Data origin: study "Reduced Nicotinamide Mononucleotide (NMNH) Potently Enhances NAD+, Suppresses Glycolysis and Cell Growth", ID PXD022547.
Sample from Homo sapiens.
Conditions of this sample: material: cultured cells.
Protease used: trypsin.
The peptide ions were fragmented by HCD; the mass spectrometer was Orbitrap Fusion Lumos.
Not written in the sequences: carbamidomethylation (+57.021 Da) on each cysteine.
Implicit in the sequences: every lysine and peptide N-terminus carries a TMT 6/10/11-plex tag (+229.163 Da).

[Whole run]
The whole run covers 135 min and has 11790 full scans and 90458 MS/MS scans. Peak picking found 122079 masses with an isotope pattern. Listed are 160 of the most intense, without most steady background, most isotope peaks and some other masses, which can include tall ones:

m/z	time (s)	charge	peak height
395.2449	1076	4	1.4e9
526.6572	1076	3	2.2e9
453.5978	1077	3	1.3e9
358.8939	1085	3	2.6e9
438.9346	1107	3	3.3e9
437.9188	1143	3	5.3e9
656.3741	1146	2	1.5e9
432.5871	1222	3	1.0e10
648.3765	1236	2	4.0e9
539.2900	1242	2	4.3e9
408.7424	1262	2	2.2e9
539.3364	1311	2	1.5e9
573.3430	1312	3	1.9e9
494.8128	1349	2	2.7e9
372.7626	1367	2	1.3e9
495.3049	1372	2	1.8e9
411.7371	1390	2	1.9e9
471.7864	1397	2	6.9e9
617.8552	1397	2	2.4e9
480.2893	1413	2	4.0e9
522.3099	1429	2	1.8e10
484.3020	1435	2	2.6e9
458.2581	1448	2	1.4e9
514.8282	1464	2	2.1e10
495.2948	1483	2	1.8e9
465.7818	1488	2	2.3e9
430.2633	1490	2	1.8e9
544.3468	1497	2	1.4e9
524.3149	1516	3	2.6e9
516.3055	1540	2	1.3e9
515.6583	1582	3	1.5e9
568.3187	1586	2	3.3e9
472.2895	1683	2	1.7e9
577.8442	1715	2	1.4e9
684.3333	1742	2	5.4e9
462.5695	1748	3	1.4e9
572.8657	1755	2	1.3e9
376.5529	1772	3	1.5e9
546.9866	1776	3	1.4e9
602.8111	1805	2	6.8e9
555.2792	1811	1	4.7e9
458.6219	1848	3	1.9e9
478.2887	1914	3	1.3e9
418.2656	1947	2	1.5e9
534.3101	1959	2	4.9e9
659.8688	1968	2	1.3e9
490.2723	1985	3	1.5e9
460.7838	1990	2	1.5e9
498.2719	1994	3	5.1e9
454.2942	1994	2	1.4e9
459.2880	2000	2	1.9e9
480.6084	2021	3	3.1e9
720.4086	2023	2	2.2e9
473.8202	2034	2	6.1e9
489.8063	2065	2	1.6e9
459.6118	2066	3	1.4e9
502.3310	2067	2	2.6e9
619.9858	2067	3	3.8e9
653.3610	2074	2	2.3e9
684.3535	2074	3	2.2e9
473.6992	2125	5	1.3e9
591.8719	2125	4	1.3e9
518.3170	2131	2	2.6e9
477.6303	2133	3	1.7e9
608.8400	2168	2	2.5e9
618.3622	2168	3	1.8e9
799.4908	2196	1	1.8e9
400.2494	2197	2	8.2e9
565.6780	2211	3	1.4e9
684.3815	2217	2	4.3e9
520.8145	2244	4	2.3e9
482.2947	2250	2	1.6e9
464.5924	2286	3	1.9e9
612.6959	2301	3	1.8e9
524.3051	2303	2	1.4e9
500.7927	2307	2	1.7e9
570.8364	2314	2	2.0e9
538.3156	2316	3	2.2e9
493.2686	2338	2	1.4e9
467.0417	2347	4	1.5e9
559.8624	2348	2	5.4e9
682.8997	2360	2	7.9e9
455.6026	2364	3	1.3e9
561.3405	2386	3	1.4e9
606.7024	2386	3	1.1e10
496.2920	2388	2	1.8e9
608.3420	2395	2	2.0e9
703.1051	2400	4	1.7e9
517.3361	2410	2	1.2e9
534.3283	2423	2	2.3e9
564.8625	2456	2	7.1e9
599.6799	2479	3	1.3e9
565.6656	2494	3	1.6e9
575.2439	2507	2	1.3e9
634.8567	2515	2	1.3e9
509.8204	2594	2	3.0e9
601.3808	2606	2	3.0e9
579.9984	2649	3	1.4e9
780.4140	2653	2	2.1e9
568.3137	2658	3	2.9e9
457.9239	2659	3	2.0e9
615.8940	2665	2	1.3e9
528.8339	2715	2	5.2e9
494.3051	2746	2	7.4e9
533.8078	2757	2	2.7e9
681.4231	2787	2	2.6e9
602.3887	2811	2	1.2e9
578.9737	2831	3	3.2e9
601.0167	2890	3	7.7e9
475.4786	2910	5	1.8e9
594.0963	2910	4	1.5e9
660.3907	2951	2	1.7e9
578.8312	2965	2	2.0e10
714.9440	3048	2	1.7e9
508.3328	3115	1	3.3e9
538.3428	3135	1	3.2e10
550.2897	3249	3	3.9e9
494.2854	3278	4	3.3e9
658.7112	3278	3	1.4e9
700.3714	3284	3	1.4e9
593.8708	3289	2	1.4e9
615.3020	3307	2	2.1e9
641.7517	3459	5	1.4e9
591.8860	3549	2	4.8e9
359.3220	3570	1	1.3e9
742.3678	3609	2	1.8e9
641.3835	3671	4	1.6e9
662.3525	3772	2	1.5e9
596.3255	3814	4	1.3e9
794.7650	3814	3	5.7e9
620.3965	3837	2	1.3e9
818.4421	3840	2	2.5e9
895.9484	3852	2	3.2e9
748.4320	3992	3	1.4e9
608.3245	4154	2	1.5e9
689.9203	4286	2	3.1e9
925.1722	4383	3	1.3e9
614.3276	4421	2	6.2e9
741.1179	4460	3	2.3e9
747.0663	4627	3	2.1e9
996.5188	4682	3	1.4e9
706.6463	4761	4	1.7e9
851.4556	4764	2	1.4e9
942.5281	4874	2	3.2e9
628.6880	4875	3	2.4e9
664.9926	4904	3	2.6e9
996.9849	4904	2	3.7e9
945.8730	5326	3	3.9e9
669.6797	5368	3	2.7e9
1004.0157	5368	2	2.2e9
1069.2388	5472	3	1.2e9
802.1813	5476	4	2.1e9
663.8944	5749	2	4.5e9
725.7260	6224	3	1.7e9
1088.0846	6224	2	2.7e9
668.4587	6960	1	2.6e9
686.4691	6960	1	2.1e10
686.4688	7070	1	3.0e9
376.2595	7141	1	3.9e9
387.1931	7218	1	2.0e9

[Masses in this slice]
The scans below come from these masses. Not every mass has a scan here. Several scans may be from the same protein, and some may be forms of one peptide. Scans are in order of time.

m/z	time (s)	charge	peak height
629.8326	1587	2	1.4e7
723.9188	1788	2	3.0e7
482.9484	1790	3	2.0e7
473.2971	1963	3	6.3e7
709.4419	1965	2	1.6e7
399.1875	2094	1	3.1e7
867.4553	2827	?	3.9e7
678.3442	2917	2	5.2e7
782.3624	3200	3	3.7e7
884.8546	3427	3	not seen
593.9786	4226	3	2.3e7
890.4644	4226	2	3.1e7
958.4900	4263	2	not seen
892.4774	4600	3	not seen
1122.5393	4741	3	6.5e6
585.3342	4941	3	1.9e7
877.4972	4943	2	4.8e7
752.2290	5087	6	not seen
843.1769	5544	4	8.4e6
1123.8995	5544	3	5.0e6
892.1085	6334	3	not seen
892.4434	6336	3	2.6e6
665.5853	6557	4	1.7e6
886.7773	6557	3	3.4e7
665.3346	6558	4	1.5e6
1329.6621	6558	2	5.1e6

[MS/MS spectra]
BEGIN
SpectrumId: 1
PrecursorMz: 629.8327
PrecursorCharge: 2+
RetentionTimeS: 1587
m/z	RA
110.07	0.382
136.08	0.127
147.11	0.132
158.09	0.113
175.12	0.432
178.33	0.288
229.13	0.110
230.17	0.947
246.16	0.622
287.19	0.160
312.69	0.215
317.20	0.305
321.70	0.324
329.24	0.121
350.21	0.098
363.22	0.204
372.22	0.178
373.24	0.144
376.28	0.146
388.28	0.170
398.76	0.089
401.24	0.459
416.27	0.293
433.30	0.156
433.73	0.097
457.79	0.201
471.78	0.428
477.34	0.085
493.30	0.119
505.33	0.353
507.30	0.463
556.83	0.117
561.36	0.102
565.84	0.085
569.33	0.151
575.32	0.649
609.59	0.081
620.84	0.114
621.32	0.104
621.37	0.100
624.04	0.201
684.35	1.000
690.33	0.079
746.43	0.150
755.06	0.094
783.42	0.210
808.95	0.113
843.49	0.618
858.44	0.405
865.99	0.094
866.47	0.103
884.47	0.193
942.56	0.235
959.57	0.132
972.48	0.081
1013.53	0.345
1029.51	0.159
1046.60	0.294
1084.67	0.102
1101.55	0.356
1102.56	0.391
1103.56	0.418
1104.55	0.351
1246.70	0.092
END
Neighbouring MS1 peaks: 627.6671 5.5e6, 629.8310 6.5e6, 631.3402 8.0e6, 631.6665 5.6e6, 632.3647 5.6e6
Annotation:
- 175.12: y1 +R
- 246.16: y2 +A
- 575.32: y5 +VTE
- 858.44: y8 +PAD
- 972.48: y9 +N
- 287.19: b1 +G
- 401.24: b2 +N
- 569.33: b4 +PA
- 684.35: b5 +D
- 783.42: b6 +V
- 884.47: b7 +T
- 158.09: y1-NH3
- 229.13: y2-NH3
- 866.47: b7-H2O
- 373.24: a2
- 621.32: parent-NH3++
- 230.17: tag ion
Sequence: GNPADVTEAR, 99%

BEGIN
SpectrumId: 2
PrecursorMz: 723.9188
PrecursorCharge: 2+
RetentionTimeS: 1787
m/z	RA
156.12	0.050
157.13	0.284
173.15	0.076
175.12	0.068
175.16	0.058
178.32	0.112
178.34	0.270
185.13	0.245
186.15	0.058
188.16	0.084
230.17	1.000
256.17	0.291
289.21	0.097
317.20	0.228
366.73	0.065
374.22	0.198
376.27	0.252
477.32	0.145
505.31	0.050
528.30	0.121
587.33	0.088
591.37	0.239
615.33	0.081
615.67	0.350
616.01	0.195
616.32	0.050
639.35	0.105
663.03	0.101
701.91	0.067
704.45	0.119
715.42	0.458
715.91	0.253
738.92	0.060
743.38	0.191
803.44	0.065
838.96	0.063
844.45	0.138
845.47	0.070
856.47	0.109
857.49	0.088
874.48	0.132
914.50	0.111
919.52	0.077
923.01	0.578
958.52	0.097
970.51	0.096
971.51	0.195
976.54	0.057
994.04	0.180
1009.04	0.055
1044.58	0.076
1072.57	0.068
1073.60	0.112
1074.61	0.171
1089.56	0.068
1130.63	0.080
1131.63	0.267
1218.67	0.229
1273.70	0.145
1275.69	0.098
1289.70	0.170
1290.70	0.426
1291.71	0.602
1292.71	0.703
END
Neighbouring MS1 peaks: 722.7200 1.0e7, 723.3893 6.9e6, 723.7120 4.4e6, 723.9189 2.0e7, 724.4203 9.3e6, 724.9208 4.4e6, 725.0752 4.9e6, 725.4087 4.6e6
Annotation:
- 376.27: y1 +K
- 477.32: y2 +T
- 591.37: y3 +N
- 704.45: y4 +L
- 1073.60: y8
- 1130.63: y9 +G
- 317.20: b1 +S
- 374.22: b2 +G
- 528.30: b4 +PG
- 615.33: b5 +S
- 743.38: b6 +Q
- 856.47: b7 +L
- 970.51: b8 +N
- 289.21: a1
- 587.33: a5
- 715.42: parent-NH3++
- 230.17: tag ion
Sequence: SGPGSQLNTK, 99%

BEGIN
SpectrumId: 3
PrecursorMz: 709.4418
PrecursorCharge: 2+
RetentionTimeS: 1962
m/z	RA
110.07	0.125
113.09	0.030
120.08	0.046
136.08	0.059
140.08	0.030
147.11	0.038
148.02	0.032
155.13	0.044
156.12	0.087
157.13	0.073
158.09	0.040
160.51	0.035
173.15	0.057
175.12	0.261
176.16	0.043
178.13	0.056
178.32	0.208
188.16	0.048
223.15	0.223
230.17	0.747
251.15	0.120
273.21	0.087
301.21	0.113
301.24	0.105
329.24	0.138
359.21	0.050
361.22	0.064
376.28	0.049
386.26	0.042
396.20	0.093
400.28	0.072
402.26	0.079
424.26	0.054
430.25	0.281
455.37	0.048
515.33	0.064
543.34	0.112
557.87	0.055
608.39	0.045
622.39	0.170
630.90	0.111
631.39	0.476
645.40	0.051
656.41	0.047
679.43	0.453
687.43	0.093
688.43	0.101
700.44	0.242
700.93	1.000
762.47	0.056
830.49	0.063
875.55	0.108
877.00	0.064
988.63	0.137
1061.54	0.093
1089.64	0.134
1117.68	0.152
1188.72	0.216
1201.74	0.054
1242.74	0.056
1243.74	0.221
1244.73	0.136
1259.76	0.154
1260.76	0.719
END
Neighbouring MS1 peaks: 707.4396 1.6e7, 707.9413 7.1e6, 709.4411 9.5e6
Annotation:
- 175.12: y1 +R
- 762.47: y4 +TKE
- 875.55: y5 +I
- 988.63: y6 +I
- 1117.68: y7 +E
- 301.21: b1 +A
- 430.25: b2 +E
- 543.34: b3 +I
- 656.41: b4 +I
- 557.87: b6++ +TK
- 1243.74: b7 +E
- 622.39: b7++
- 158.09: y1-NH3
- 273.21: a1
- 402.26: a2
- 515.33: a3
- 700.44: parent-H2O++
- 700.93: parent-NH3++
- 230.17: tag ion
Sequence: AEIITKER, 99%

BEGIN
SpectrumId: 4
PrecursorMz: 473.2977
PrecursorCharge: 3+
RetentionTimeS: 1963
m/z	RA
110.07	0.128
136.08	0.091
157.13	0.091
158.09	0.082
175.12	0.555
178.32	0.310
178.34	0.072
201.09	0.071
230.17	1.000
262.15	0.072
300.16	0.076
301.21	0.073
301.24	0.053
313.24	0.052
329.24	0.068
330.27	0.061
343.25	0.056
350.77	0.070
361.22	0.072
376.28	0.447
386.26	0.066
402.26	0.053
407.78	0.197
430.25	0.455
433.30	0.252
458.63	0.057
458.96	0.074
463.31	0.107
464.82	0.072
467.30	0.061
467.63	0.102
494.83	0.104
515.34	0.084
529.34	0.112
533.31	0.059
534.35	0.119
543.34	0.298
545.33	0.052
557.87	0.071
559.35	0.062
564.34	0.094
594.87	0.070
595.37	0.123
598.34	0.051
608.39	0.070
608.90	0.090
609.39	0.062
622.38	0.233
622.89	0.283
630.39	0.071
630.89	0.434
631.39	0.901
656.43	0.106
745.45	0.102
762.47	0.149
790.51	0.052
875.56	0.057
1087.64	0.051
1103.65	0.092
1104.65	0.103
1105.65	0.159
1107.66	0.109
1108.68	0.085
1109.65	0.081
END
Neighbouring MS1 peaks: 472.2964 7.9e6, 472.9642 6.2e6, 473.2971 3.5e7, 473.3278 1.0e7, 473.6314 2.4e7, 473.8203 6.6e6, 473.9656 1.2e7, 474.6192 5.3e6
The same neutral mass as scan 3, at another charge and at about the same time. Shared peaks include scan 3's b2, b3, b4, b6++, b7++, y1, y4 and y5.
Annotation:
- 175.12: y1 +R
- 762.47: y4 +TKE
- 875.56: y5 +I
- 494.83: y6++ +I
- 559.35: y7++ +E
- 301.21: b1 +A
- 430.25: b2 +E
- 543.34: b3 +I
- 656.43: b4 +I
- 557.87: b6++ +TK
- 622.38: b7++ +E
- 158.09: y1-NH3
- 745.45: y4-NH3
- 402.26: a2
- 515.34: a3
- 467.30: parent-H2O+++
- 467.63: parent-NH3+++
- 230.17: tag ion
- 622.89: b7++ isotope
Sequence: AEIITKER, 99%

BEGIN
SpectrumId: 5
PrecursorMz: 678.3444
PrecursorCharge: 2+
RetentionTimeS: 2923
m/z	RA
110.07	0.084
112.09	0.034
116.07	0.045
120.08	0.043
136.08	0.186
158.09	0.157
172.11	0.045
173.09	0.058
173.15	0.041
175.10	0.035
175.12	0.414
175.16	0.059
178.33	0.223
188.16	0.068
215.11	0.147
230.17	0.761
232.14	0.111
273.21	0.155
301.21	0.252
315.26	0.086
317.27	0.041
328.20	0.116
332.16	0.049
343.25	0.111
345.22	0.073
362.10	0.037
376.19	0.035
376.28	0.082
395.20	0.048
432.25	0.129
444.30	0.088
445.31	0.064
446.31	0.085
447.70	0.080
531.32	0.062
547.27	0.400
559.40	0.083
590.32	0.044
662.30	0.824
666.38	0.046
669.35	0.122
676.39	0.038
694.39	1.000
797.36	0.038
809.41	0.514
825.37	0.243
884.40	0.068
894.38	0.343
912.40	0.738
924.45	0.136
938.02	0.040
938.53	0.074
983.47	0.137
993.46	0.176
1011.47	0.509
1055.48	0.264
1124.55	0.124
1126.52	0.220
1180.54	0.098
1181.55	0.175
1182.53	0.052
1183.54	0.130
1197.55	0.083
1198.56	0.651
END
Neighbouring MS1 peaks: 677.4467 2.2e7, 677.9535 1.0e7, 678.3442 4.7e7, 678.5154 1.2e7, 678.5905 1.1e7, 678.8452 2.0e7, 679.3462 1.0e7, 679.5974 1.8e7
Annotation:
- 175.12: y1 +R
- 232.14: y2 +G
- 345.22: y3 +I
- 444.30: y4 +V
- 531.32: y5 +S
- 694.39: y6 +Y
- 809.41: y7 +D
- 924.45: y8 +D
- 1055.48: y9 +M
- 301.21: b1 +A
- 432.25: b2 +M
- 547.27: b3 +D
- 662.30: b4 +D
- 825.37: b5 +Y
- 912.40: b6 +S
- 1011.47: b7 +V
- 1124.55: b8 +I
- 158.09: y1-NH3
- 215.11: y2-NH3
- 328.20: y3-NH3
- 894.38: b6-H2O
- 993.46: b7-H2O
- 273.21: a1
- 884.40: a6
- 983.47: a7
- 669.35: parent-H2O++
- 362.10: internal MDD
- 112.09: imm. R-NH3
- 136.08: imm. Y
- 230.17: tag ion
Sequence: AMDDYSVIGR, 99%

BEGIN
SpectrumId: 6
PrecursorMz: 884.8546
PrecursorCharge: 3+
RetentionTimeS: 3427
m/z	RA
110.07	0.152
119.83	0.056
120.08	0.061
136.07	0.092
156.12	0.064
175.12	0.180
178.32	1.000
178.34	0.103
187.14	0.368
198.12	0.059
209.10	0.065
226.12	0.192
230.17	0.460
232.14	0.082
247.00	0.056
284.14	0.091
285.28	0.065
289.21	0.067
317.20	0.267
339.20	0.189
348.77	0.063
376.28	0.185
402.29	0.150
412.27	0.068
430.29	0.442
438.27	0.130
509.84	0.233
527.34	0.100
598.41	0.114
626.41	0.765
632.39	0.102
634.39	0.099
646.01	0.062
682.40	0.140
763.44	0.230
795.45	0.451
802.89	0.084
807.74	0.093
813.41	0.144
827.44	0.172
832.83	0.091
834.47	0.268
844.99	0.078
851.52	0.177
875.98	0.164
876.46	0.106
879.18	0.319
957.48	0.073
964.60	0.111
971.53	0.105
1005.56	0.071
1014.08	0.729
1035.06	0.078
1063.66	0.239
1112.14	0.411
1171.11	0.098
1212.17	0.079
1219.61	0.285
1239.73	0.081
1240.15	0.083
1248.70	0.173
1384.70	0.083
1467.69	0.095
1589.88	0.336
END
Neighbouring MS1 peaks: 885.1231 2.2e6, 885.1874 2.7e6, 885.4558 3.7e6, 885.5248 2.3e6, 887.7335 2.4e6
Annotation:
- 175.12: y1 +R
- 509.84: y4++ +EKK
- 682.40: y7++ +TED
- 1589.88: y9 +PE
- 795.45: y9++
- 844.99: y10++ +V
- 1014.08: y13++ +PQL
- 1112.14: y15++ +PV
- 317.20: b1 +S
- 430.29: b2 +L
- 527.34: b3 +P
- 626.41: b4 +V
- 851.52: b6 +PQ
- 964.60: b7 +L
- 1063.66: b8 +V
- 1239.73: b16++
- 1005.56: y13-NH3++
- 412.27: b2-H2O
- 289.21: a1
- 402.29: a2
- 598.41: a4
- 879.18: parent-NH3+++
- 198.12: internal PQ-CO
- 226.12: internal PQ
- 339.20: internal PQL
- 438.27: internal VPQL
- 634.39: internal PVPQLV
- 230.17: tag ion
Sequence: SLPVPQLVPETEDEKKR, 99%

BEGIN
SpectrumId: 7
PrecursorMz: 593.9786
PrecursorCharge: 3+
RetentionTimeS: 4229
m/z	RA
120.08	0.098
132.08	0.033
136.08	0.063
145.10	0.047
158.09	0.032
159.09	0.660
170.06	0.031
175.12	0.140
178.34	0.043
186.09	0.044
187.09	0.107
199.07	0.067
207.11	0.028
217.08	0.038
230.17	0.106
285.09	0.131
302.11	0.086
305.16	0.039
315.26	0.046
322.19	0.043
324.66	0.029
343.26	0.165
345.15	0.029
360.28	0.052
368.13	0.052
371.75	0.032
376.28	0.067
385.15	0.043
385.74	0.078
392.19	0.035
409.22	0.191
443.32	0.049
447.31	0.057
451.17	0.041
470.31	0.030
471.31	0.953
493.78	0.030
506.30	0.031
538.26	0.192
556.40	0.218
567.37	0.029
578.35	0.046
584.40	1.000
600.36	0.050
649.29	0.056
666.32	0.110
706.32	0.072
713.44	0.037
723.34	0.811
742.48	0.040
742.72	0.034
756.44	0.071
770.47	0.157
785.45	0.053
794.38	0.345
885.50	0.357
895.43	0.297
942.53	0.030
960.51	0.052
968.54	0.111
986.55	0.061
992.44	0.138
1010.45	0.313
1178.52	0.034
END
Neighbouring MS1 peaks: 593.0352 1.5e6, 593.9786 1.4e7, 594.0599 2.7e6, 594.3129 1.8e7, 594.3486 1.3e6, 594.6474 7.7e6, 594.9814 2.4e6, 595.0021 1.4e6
Annotation:
- 175.12: y1 +R
- 322.19: y2 +F
- 409.22: y3 +S
- 538.26: y4 +E
- 666.32: y5 +Q
- 723.34: y6 +G
- 794.38: y7 +A
- 895.43: y8 +T
- 1010.45: y9 +D
- 343.26: b1 +L
- 471.31: b2 +Q
- 584.40: b3 +I
- 770.47: b4 +W
- 885.50: b5 +D
- 986.55: b6 +T
- 158.09: y1-NH3
- 305.16: y2-NH3
- 392.19: y3-NH3
- 649.29: y5-NH3
- 324.66: y5-H2O++
- 706.32: y6-NH3
- 992.44: y9-H2O
- 1178.52: y10-H2O
- 567.37: b3-NH3
- 968.54: b6-H2O
- 315.26: a1
- 443.32: a2
- 556.40: a3
- 742.48: a4
- 186.09: internal GQ
- 199.07: internal DT-H2O
- 217.08: internal DT
- 302.11: internal WD
- 120.08: imm. F
- 159.09: imm. W
- 230.17: tag ion
Sequence: LQIWDTAGQESFR, 99%

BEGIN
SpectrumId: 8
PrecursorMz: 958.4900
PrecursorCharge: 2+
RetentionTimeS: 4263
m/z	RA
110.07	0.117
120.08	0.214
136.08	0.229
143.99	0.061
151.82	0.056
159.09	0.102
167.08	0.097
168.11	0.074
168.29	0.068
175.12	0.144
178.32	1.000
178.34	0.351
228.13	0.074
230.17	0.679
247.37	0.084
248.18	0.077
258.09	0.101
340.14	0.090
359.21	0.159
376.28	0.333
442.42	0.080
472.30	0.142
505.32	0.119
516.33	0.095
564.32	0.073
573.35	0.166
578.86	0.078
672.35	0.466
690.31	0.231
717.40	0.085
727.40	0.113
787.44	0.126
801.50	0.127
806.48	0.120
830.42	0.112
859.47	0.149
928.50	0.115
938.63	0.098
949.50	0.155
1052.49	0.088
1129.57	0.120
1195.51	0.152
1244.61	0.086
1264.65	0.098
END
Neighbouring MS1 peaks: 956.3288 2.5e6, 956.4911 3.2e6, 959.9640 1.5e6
Annotation: none
Sequence: no peptide assigned

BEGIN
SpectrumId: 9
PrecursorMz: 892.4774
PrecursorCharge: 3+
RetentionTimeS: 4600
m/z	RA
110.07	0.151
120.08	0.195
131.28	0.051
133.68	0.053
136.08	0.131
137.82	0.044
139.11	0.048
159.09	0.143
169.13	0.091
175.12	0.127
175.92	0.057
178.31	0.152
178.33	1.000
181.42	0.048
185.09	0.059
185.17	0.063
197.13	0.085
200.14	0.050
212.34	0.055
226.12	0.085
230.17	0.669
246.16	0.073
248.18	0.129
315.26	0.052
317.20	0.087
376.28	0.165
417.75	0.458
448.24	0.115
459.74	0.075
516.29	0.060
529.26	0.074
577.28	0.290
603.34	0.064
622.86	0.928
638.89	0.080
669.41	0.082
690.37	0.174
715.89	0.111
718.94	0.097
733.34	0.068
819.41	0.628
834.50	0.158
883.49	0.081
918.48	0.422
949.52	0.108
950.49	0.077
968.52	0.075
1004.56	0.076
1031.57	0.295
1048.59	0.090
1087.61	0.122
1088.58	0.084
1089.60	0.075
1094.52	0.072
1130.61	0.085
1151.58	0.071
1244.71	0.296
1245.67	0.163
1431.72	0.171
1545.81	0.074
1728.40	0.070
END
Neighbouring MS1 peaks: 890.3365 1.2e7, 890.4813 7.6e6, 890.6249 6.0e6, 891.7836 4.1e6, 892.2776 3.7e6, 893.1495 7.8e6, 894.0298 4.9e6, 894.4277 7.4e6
Annotation:
- 175.12: y1 +R
- 834.50: y5
- 417.75: y5++
- 949.52: y6 +D
- 1048.59: y7 +V
- 1244.71: y9 +PV
- 622.86: y9++
- 715.89: y11++ +AD
- 1545.81: y12 +D
- 317.20: b1 +S
- 448.24: b2 +M
- 577.28: b3 +E
- 690.37: b4 +I
- 819.41: b5 +E
- 918.48: b6 +V
- 1031.57: b7 +L
- 1130.61: b8 +V
- 1245.67: b9 +D
- 1431.72: b11 +AD
- 516.29: y7-NH3++
- 169.13: internal PV-CO
- 197.13: internal PV
- 230.17: tag ion
Sequence: SMEIEVLVDADPVVDSSQKR, 99%

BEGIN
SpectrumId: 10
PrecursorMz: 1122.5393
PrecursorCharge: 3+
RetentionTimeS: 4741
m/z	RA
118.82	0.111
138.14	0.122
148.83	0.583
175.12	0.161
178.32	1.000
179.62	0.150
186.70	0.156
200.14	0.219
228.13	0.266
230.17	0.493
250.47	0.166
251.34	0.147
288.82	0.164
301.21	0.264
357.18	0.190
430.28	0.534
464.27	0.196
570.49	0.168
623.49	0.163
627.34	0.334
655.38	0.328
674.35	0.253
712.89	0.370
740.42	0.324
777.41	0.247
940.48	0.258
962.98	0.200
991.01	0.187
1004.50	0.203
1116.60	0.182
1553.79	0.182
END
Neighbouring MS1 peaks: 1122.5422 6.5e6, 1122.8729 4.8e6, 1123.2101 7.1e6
Annotation:
- 175.12: y1 +R
- 430.28: y4 +GVV
- 674.35: y6 +ED
- 301.21: b1 +A
- 464.27: b2 +Y
- 627.34: b3 +Y
- 740.42: b4 +L
- 655.38: b7++ +PKD
- 712.89: b8++ +D
- 777.41: b9++ +E
- 940.48: b11++ +YY
- 1004.50: b12++ +Q
- 230.17: tag ion
Sequence: AYYLPKDDEYYQFCYVDEDGVVR, 99%

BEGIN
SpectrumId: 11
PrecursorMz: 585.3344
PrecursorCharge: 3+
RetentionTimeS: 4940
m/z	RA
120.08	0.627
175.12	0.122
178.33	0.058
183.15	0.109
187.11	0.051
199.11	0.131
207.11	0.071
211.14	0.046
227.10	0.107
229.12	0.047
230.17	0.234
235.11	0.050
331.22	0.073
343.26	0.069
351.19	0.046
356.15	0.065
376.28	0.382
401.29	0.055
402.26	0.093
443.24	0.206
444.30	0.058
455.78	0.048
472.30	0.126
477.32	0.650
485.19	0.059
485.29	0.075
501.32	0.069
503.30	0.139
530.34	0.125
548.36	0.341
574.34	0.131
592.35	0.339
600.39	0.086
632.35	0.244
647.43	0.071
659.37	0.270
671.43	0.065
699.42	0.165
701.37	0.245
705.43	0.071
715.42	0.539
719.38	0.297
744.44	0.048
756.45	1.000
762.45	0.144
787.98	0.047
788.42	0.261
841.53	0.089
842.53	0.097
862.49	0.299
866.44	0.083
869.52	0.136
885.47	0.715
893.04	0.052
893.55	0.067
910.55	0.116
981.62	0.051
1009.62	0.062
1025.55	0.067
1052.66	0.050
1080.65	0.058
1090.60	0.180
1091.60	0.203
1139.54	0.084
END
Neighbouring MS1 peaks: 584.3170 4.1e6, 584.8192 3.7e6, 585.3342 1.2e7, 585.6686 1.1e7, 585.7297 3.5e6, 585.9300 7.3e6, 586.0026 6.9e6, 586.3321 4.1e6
Annotation:
- 175.12: y1 +R
- 401.29: y3 +LL
- 659.37: y5 +EE
- 788.42: y6 +E
- 885.47: y7 +P
- 443.24: y7++
- 343.26: b1 +L
- 472.30: b2 +E
- 699.42: b4 +NL
- 756.45: b5 +G
- 869.52: b6 +I
- 444.30: a2
- 671.43: a4
- 841.53: a6
- 356.15: internal PEE
- 485.19: internal PEEE
- 230.17: tag ion
Sequence: LENLGIPEEELLR, 99%

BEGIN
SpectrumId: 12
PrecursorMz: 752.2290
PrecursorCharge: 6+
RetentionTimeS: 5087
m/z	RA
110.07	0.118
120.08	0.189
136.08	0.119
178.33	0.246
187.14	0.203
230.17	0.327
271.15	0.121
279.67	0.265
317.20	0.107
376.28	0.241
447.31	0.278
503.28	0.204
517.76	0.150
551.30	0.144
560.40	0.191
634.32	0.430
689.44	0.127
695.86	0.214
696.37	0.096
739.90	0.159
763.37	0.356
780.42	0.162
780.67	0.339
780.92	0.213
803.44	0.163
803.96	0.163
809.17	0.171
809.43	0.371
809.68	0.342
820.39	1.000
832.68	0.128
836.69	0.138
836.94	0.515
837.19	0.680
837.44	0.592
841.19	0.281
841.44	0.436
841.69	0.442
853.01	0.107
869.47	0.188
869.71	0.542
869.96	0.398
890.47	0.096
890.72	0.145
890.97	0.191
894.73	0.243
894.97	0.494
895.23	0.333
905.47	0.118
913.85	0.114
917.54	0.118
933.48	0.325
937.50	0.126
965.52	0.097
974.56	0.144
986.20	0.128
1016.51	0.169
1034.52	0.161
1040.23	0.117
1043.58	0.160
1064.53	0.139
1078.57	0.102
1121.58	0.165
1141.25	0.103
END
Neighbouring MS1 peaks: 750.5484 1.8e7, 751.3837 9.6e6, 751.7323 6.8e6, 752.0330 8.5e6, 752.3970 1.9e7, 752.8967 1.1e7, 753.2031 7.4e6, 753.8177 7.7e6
Annotation:
- 376.28: y1 +K
- 447.31: y2 +A
- 560.40: y3 +L
- 689.44: y4 +E
- 853.01: y11++
- 917.54: y12++ +E
- 974.56: y13++ +N
- 913.85: y17+++
- 1040.23: y20+++ +YSE
- 1078.57: y21+++ +D
- 317.20: b1 +S
- 503.28: b2 +W
- 634.32: b3 +M
- 763.37: b4 +E
- 820.39: b5 +G
- 933.48: b6 +L
- 1034.52: b7 +T
- 1016.51: b7-H2O
- 905.47: a6
- 110.07: imm. H
- 136.08: imm. Y
- 230.17: tag ion
Sequence: SWMEGLTLQDYSEHCKHNESVVKEMLELAK, 99%

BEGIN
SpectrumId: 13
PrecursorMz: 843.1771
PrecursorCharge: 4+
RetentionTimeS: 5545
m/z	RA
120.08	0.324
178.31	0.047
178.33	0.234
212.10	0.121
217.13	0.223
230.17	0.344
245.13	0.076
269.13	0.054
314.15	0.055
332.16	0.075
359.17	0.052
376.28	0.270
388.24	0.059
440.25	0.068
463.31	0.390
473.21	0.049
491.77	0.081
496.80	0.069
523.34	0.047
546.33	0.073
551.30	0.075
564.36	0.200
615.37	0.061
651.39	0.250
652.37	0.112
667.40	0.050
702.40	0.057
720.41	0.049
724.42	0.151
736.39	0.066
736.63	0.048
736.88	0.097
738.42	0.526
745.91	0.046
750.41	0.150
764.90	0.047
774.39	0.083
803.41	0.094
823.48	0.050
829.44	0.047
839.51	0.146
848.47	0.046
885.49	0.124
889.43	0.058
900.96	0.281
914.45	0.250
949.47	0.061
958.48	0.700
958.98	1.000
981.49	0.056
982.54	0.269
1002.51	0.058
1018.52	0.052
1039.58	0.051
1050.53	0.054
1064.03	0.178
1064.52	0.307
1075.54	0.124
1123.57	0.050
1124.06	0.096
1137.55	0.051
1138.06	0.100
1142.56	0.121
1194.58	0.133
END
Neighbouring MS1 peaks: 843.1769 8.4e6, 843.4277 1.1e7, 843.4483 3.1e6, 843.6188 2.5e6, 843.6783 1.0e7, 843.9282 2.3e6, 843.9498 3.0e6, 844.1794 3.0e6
Annotation:
- 376.28: y1 +K
- 463.31: y2 +S
- 564.36: y3 +T
- 651.39: y4 +S
- 738.42: y5 +S
- 885.49: y6 +F
- 982.54: y7 +P
- 491.77: y7++
- 388.24: b2 +GT
- 551.30: b3 +Y
- 914.45: b6 +TFD
- 1142.56: b8 +ID
- 750.41: b9++ +K
- 900.96: b11++ +WD
- 958.48: b12++ +D
- 1064.03: b14++ +PN
- 1137.55: b15++ +F
- 1194.58: b16++ +N
- 720.41: y5-H2O
- 949.47: b12-H2O++
- 212.10: internal PN
- 217.13: internal PF-CO
- 245.13: internal PF
- 314.15: internal PFS-H2O
- 332.16: internal PFS
- 359.17: internal PNF
- 473.21: internal PNFN
- 774.39: internal DKWD
- 120.08: imm. F
- 230.17: tag ion
- 958.98: b12++ isotope
- 1064.52: b14++ isotope
- 1138.06: b15++ isotope
Sequence: GTYTFDIDKWDDPNFNPFSSTSK, 99%

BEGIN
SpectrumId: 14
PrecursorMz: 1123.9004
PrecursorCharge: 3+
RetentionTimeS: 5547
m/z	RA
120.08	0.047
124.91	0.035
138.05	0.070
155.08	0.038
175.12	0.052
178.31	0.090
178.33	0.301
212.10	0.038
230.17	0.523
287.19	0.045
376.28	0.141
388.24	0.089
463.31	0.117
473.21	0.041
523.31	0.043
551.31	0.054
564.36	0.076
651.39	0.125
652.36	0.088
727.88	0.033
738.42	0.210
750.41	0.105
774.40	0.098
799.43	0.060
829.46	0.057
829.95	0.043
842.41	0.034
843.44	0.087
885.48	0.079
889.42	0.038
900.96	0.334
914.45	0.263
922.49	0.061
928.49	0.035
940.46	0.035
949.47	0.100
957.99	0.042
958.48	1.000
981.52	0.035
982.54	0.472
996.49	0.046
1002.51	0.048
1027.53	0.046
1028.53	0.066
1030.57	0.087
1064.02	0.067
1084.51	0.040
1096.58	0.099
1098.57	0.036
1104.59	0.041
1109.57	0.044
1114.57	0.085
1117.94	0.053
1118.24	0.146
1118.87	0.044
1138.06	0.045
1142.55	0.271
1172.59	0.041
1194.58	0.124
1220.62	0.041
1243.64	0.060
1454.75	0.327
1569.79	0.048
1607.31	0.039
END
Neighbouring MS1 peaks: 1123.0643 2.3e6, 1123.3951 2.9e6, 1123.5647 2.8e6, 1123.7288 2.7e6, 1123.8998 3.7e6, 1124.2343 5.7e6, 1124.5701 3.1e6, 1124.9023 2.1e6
Same neutral mass as scan 13, at another charge and at about the same time. Shared peaks include that scan's b16++, y1, y2, y3, y4, y5, y6 and y7.
Annotation:
- 376.28: y1 +K
- 463.31: y2 +S
- 564.36: y3 +T
- 651.39: y4 +S
- 738.42: y5 +S
- 885.48: y6 +F
- 982.54: y7 +P
- 1096.58: y8 +N
- 1243.64: y9 +F
- 1454.75: y11 +PN
- 727.88: y11++
- 1569.79: y12 +D
- 1114.57: y15++ +KWD
- 940.46: y20+++
- 287.19: b1 +G
- 388.24: b2 +T
- 551.31: b3 +Y
- 652.36: b4 +T
- 799.43: b5 +F
- 914.45: b6 +D
- 1027.53: b7 +I
- 1142.55: b8 +D
- 750.41: b9++ +K
- 843.44: b10++ +W
- 900.96: b11++ +D
- 958.48: b12++ +D
- 1064.02: b14++ +PN
- 1194.58: b16++ +FN
- 949.47: b12-H2O++
- 523.31: a3
- 1118.24: parent-NH3+++
- 212.10: internal PN
- 473.21: internal PNFN
- 774.40: internal DKWD
- 120.08: imm. F
- 230.17: tag ion
Sequence: GTYTFDIDKWDDPNFNPFSSTSK, 99%

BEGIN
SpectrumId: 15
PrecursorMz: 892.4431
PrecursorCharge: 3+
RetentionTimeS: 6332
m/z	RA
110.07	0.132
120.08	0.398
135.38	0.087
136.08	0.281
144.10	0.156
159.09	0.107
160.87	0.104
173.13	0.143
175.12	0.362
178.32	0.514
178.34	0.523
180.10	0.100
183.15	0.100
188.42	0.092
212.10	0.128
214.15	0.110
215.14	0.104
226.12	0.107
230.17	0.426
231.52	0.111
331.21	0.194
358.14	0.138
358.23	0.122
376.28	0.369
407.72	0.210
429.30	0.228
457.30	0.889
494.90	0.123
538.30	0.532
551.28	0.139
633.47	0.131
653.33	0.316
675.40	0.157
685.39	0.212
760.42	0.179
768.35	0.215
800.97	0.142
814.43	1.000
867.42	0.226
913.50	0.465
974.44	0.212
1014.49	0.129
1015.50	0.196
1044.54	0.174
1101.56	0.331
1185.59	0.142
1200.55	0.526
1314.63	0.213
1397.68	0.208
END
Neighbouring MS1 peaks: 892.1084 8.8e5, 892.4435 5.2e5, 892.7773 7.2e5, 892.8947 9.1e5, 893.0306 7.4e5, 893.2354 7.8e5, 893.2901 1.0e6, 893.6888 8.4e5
Annotation:
- 175.12: y1 +R
- 538.30: y4 +YTV
- 653.33: y5 +D
- 768.35: y6 +D
- 867.42: y7 +V
- 1014.49: y8 +F
- 1200.55: y10 +GE
- 358.23: b2 +AG
- 457.30: b3 +V
- 685.39: b5 +PM
- 814.43: b6 +E
- 913.50: b7 +V
- 1044.54: b8 +M
- 1101.56: b9 +G
- 429.30: a3
- 358.14: internal PME
- 120.08: imm. F
- 136.08: imm. Y
- 230.17: tag ion
- 1015.50: y8 isotope
Sequence: AGVPMEVMGLM[+15.9949]LGEFVDDYTVR picked at isotope +1, 99%

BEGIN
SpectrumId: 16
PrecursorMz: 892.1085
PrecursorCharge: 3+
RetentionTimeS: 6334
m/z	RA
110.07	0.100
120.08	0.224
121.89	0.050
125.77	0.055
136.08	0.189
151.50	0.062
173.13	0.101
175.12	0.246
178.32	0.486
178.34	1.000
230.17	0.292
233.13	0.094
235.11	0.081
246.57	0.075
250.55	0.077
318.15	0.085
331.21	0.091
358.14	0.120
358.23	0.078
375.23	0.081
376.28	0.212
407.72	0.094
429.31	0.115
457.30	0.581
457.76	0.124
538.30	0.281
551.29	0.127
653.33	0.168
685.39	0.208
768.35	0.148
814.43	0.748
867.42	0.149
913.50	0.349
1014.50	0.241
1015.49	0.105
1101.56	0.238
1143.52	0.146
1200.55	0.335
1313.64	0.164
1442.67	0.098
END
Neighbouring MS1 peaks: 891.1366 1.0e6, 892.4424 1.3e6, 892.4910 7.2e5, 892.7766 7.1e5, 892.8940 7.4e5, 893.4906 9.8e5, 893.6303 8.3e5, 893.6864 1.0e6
Annotation:
- 175.12: y1 +R
- 375.23: y3 +TV
- 538.30: y4 +Y
- 653.33: y5 +D
- 768.35: y6 +D
- 867.42: y7 +V
- 1014.50: y8 +F
- 1143.52: y9 +E
- 1200.55: y10 +G
- 1313.64: y11 +L
- 358.23: b2 +AG
- 457.30: b3 +V
- 685.39: b5 +PM
- 814.43: b6 +E
- 913.50: b7 +V
- 1101.56: b9 +MG
- 1442.67: y12-H2O
- 429.31: a3
- 318.15: internal GLM[+15.9949]
- 358.14: internal PME
- 120.08: imm. F
- 136.08: imm. Y
- 230.17: tag ion
Sequence: AGVPMEVMGLM[+15.9949]LGEFVDDYTVR, 98%

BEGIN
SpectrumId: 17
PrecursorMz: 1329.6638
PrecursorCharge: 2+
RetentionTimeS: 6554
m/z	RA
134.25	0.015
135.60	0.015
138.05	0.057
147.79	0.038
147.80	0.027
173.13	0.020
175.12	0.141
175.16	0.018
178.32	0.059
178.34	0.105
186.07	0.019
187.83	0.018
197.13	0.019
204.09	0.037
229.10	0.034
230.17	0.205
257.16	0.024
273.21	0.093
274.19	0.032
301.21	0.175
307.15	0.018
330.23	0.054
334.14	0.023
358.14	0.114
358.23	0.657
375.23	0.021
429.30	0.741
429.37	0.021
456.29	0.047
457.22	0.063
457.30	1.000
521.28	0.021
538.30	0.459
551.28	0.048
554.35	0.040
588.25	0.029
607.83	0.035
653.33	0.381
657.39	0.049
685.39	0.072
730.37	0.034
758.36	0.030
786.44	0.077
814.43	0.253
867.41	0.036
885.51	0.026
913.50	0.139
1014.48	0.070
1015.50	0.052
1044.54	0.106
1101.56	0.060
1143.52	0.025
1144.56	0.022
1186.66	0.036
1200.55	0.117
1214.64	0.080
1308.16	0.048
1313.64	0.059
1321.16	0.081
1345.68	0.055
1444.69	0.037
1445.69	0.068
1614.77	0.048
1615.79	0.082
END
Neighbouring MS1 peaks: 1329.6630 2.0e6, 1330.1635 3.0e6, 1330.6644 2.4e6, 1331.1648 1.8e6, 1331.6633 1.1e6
Relative to scan 16, the neutral mass is about 15.99 Da lighter. Recurring here: that scan's y3, y4, y5, y7, y8, y9, y10 and y11.
Annotation:
- 175.12: y1 +R
- 274.19: y2 +V
- 375.23: y3 +T
- 538.30: y4 +Y
- 653.33: y5 +D
- 867.41: y7 +VD
- 1014.48: y8 +F
- 1143.52: y9 +E
- 1200.55: y10 +G
- 1313.64: y11 +L
- 1444.69: y12 +M
- 1614.77: y14 +GL
- 301.21: b1 +A
- 358.23: b2 +G
- 457.30: b3 +V
- 554.35: b4 +P
- 685.39: b5 +M
- 814.43: b6 +E
- 913.50: b7 +V
- 1044.54: b8 +M
- 1101.56: b9 +G
- 1214.64: b10 +L
- 1345.68: b11 +M
- 257.16: y2-NH3
- 521.28: y4-NH3
- 273.21: a1
- 330.23: a2
- 429.30: a3
- 657.39: a5
- 786.44: a6
- 885.51: a7
- 1321.16: parent-NH3++
- 229.10: internal PM
- 334.14: internal GEF
- 358.14: internal PME
- 588.25: internal PMEVM
- 230.17: tag ion
Sequence: AGVPMEVMGLMLGEFVDDYTVR, 99%

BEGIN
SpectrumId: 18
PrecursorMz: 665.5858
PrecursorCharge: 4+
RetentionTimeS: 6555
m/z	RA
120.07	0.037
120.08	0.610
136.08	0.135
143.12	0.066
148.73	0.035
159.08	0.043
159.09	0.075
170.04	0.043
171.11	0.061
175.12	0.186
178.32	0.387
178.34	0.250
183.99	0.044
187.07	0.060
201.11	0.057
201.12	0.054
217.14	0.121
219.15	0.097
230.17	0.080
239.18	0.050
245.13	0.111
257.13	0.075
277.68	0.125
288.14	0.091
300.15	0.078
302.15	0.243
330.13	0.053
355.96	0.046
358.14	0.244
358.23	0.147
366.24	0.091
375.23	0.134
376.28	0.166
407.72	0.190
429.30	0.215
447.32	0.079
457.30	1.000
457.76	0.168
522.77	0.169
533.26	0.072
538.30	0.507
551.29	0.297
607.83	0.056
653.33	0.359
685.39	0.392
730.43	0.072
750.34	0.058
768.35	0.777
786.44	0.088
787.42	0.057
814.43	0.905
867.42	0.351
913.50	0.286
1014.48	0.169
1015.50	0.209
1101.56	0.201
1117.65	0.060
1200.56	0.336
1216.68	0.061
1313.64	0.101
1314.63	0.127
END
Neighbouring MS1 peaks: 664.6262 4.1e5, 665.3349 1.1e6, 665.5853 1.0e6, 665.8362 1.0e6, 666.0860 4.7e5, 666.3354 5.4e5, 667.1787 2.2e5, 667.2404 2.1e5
Annotation:
- 175.12: y1 +R
- 375.23: y3 +TV
- 538.30: y4 +Y
- 653.33: y5 +D
- 768.35: y6 +D
- 867.42: y7 +V
- 1014.48: y8 +F
- 1200.56: y10 +GE
- 1313.64: y11 +L
- 358.23: b2 +AG
- 457.30: b3 +V
- 685.39: b5 +PM
- 814.43: b6 +E
- 913.50: b7 +V
- 1101.56: b9 +MG
- 750.34: y6-H2O
- 429.30: a3
- 786.44: a6
- 143.12: internal GL-CO
- 159.08: internal GE-CO
- 171.11: internal GL
- 187.07: internal GE
- 201.12: internal TV
- 217.14: internal LM-CO
- 245.13: internal LM
- 288.14: internal VMG
- 300.15: internal LGE
- 302.15: internal MGL
- 330.13: internal VDD
- 358.14: internal PME
- 120.08: imm. F
- 136.08: imm. Y
- 230.17: tag ion
Sequence: AGVPMEVMGLMLGEFVDDYTVR picked at isotope +1, 99%

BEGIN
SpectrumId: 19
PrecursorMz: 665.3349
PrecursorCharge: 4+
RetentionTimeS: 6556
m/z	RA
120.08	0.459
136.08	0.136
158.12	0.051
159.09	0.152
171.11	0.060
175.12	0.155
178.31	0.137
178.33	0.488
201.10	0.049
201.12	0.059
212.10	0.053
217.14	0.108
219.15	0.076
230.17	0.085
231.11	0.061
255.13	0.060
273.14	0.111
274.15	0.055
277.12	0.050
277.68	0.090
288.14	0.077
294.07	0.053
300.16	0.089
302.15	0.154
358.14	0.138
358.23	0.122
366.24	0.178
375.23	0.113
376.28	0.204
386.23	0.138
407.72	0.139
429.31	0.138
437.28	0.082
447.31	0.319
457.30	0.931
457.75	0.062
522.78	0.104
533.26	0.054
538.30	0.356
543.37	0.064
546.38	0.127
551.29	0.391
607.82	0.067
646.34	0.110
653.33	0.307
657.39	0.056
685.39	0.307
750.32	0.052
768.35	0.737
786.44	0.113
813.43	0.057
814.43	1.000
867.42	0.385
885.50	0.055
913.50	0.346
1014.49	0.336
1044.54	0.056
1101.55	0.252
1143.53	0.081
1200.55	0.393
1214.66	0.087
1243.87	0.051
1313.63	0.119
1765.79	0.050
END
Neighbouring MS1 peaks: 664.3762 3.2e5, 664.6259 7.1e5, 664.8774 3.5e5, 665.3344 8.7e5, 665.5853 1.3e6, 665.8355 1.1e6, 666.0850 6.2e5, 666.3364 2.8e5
Same neutral mass as scan 17, in a different charge state and at about the same time. Recurring here: that scan's y3, y4, y5, y7, y8, y9, y10 and y11.
Annotation:
- 175.12: y1 +R
- 375.23: y3 +TV
- 538.30: y4 +Y
- 653.33: y5 +D
- 768.35: y6 +D
- 867.42: y7 +V
- 1014.49: y8 +F
- 1143.53: y9 +E
- 1200.55: y10 +G
- 1313.63: y11 +L
- 358.23: b2 +AG
- 457.30: b3 +V
- 685.39: b5 +PM
- 814.43: b6 +E
- 913.50: b7 +V
- 1044.54: b8 +M
- 1101.55: b9 +G
- 657.39: a5
- 786.44: a6
- 885.50: a7
- 171.11: internal GL
- 201.12: internal TV
- 277.12: internal EF
- 288.14: internal VMG
- 300.16: internal LGE
- 302.15: internal MGL
- 358.14: internal PME
- 120.08: imm. F
- 136.08: imm. Y
- 230.17: tag ion
Sequence: AGVPMEVMGLMLGEFVDDYTVR, 99%

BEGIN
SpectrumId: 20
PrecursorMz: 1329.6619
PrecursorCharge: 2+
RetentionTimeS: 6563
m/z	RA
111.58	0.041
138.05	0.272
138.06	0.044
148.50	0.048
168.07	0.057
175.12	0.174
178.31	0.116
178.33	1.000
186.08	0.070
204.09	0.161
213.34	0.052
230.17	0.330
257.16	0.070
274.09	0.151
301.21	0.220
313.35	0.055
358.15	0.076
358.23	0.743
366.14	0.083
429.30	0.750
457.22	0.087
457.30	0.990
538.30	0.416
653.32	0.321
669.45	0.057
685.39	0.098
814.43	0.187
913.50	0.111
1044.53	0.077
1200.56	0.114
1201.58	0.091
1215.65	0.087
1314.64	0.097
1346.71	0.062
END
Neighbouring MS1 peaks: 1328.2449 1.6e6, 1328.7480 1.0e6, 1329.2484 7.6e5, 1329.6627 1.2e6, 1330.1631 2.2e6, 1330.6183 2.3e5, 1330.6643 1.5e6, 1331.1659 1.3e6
The same neutral mass as scan 19, at another charge and at about the same time. The peaks in common include scan 19's b5, b6, b7, b8, y1, y4, y5 and y10.
Annotation:
- 175.12: y1 +R
- 538.30: y4 +YTV
- 653.32: y5 +D
- 1200.56: y10
- 301.21: b1 +A
- 358.23: b2 +G
- 457.30: b3 +V
- 685.39: b5 +PM
- 814.43: b6 +E
- 913.50: b7 +V
- 1044.53: b8 +M
- 257.16: y2-NH3
- 429.30: a3
- 358.15: internal PME
- 230.17: tag ion
Sequence: AGVPMEVMGLMLGEFVDDYTVR, 99%

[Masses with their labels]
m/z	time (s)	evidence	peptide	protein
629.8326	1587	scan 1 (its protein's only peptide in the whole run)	GNPADVTEAR	PLPP2 (rests on one peptide)
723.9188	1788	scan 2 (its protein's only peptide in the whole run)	SGPGSQLNTK	ITSN1 (rests on one peptide)
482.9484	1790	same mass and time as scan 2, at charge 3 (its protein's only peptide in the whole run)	SGPGSQLNTK	ITSN1 (rests on one peptide)
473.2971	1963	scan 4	AEIITKER	TACC2
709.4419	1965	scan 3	AEIITKER	TACC2
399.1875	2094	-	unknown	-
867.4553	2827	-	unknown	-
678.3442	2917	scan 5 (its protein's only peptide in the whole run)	AMDDYSVIGR	EEFSEC (rests on one peptide)
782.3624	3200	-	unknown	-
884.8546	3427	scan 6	SLPVPQLVPETEDEKKR	ACOT7
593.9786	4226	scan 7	LQIWDTAGQESFR	RAB2A (or a close relative)
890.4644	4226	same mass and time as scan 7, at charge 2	LQIWDTAGQESFR	RAB2A (or a close relative)
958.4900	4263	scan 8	unknown	-
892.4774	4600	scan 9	SMEIEVLVDADPVVDSSQKR	ACOT7
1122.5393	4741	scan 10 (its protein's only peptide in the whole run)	AYYLPKDDEYYQFCYVDEDGVVR	CALCOCO2 (rests on one peptide)
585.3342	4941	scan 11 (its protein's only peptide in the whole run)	LENLGIPEEELLR	DR1 (rests on one peptide)
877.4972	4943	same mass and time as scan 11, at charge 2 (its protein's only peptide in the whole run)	LENLGIPEEELLR	DR1 (rests on one peptide)
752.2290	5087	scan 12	SWMEGLTLQDYSEHCKHNESVVKEMLELAK	PSMD14
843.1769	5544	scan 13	GTYTFDIDKWDDPNFNPFSSTSK	TACC2
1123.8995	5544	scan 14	GTYTFDIDKWDDPNFNPFSSTSK	TACC2
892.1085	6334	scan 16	AGVPMEVMGLM[+15.9949]LGEFVDDYTVR	PSMD14
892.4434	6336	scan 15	AGVPMEVMGLM[+15.9949]LGEFVDDYTVR picked at isotope +1	PSMD14
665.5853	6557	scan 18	AGVPMEVMGLMLGEFVDDYTVR picked at isotope +1	PSMD14
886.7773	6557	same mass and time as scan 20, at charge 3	AGVPMEVMGLMLGEFVDDYTVR	PSMD14
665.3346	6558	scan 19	AGVPMEVMGLMLGEFVDDYTVR	PSMD14
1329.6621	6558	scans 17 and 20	AGVPMEVMGLMLGEFVDDYTVR	PSMD14

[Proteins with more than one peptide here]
- Scans 3, 4, 13 and 14: 2 peptides of Transforming acidic coiled-coil-containing protein 2 (TACC2, O95359). These scans cover residues 2333-2355 and 2756-2763 of its 2948 residues.
- Scans 6 and 9: 2 peptides of Cytosolic acyl coenzyme A thioester hydrolase (ACOT7, O00154). These scans cover residues 303-322 and 341-357 of its 380 residues.
- Scans 12, 15, 16, 17, 18, 19 and 20: 2 peptides of 26S proteasome non-ATPase regulatory subunit 14 (PSMD14, O00487). These scans cover residues 47-68 and 224-253 of its 310 residues.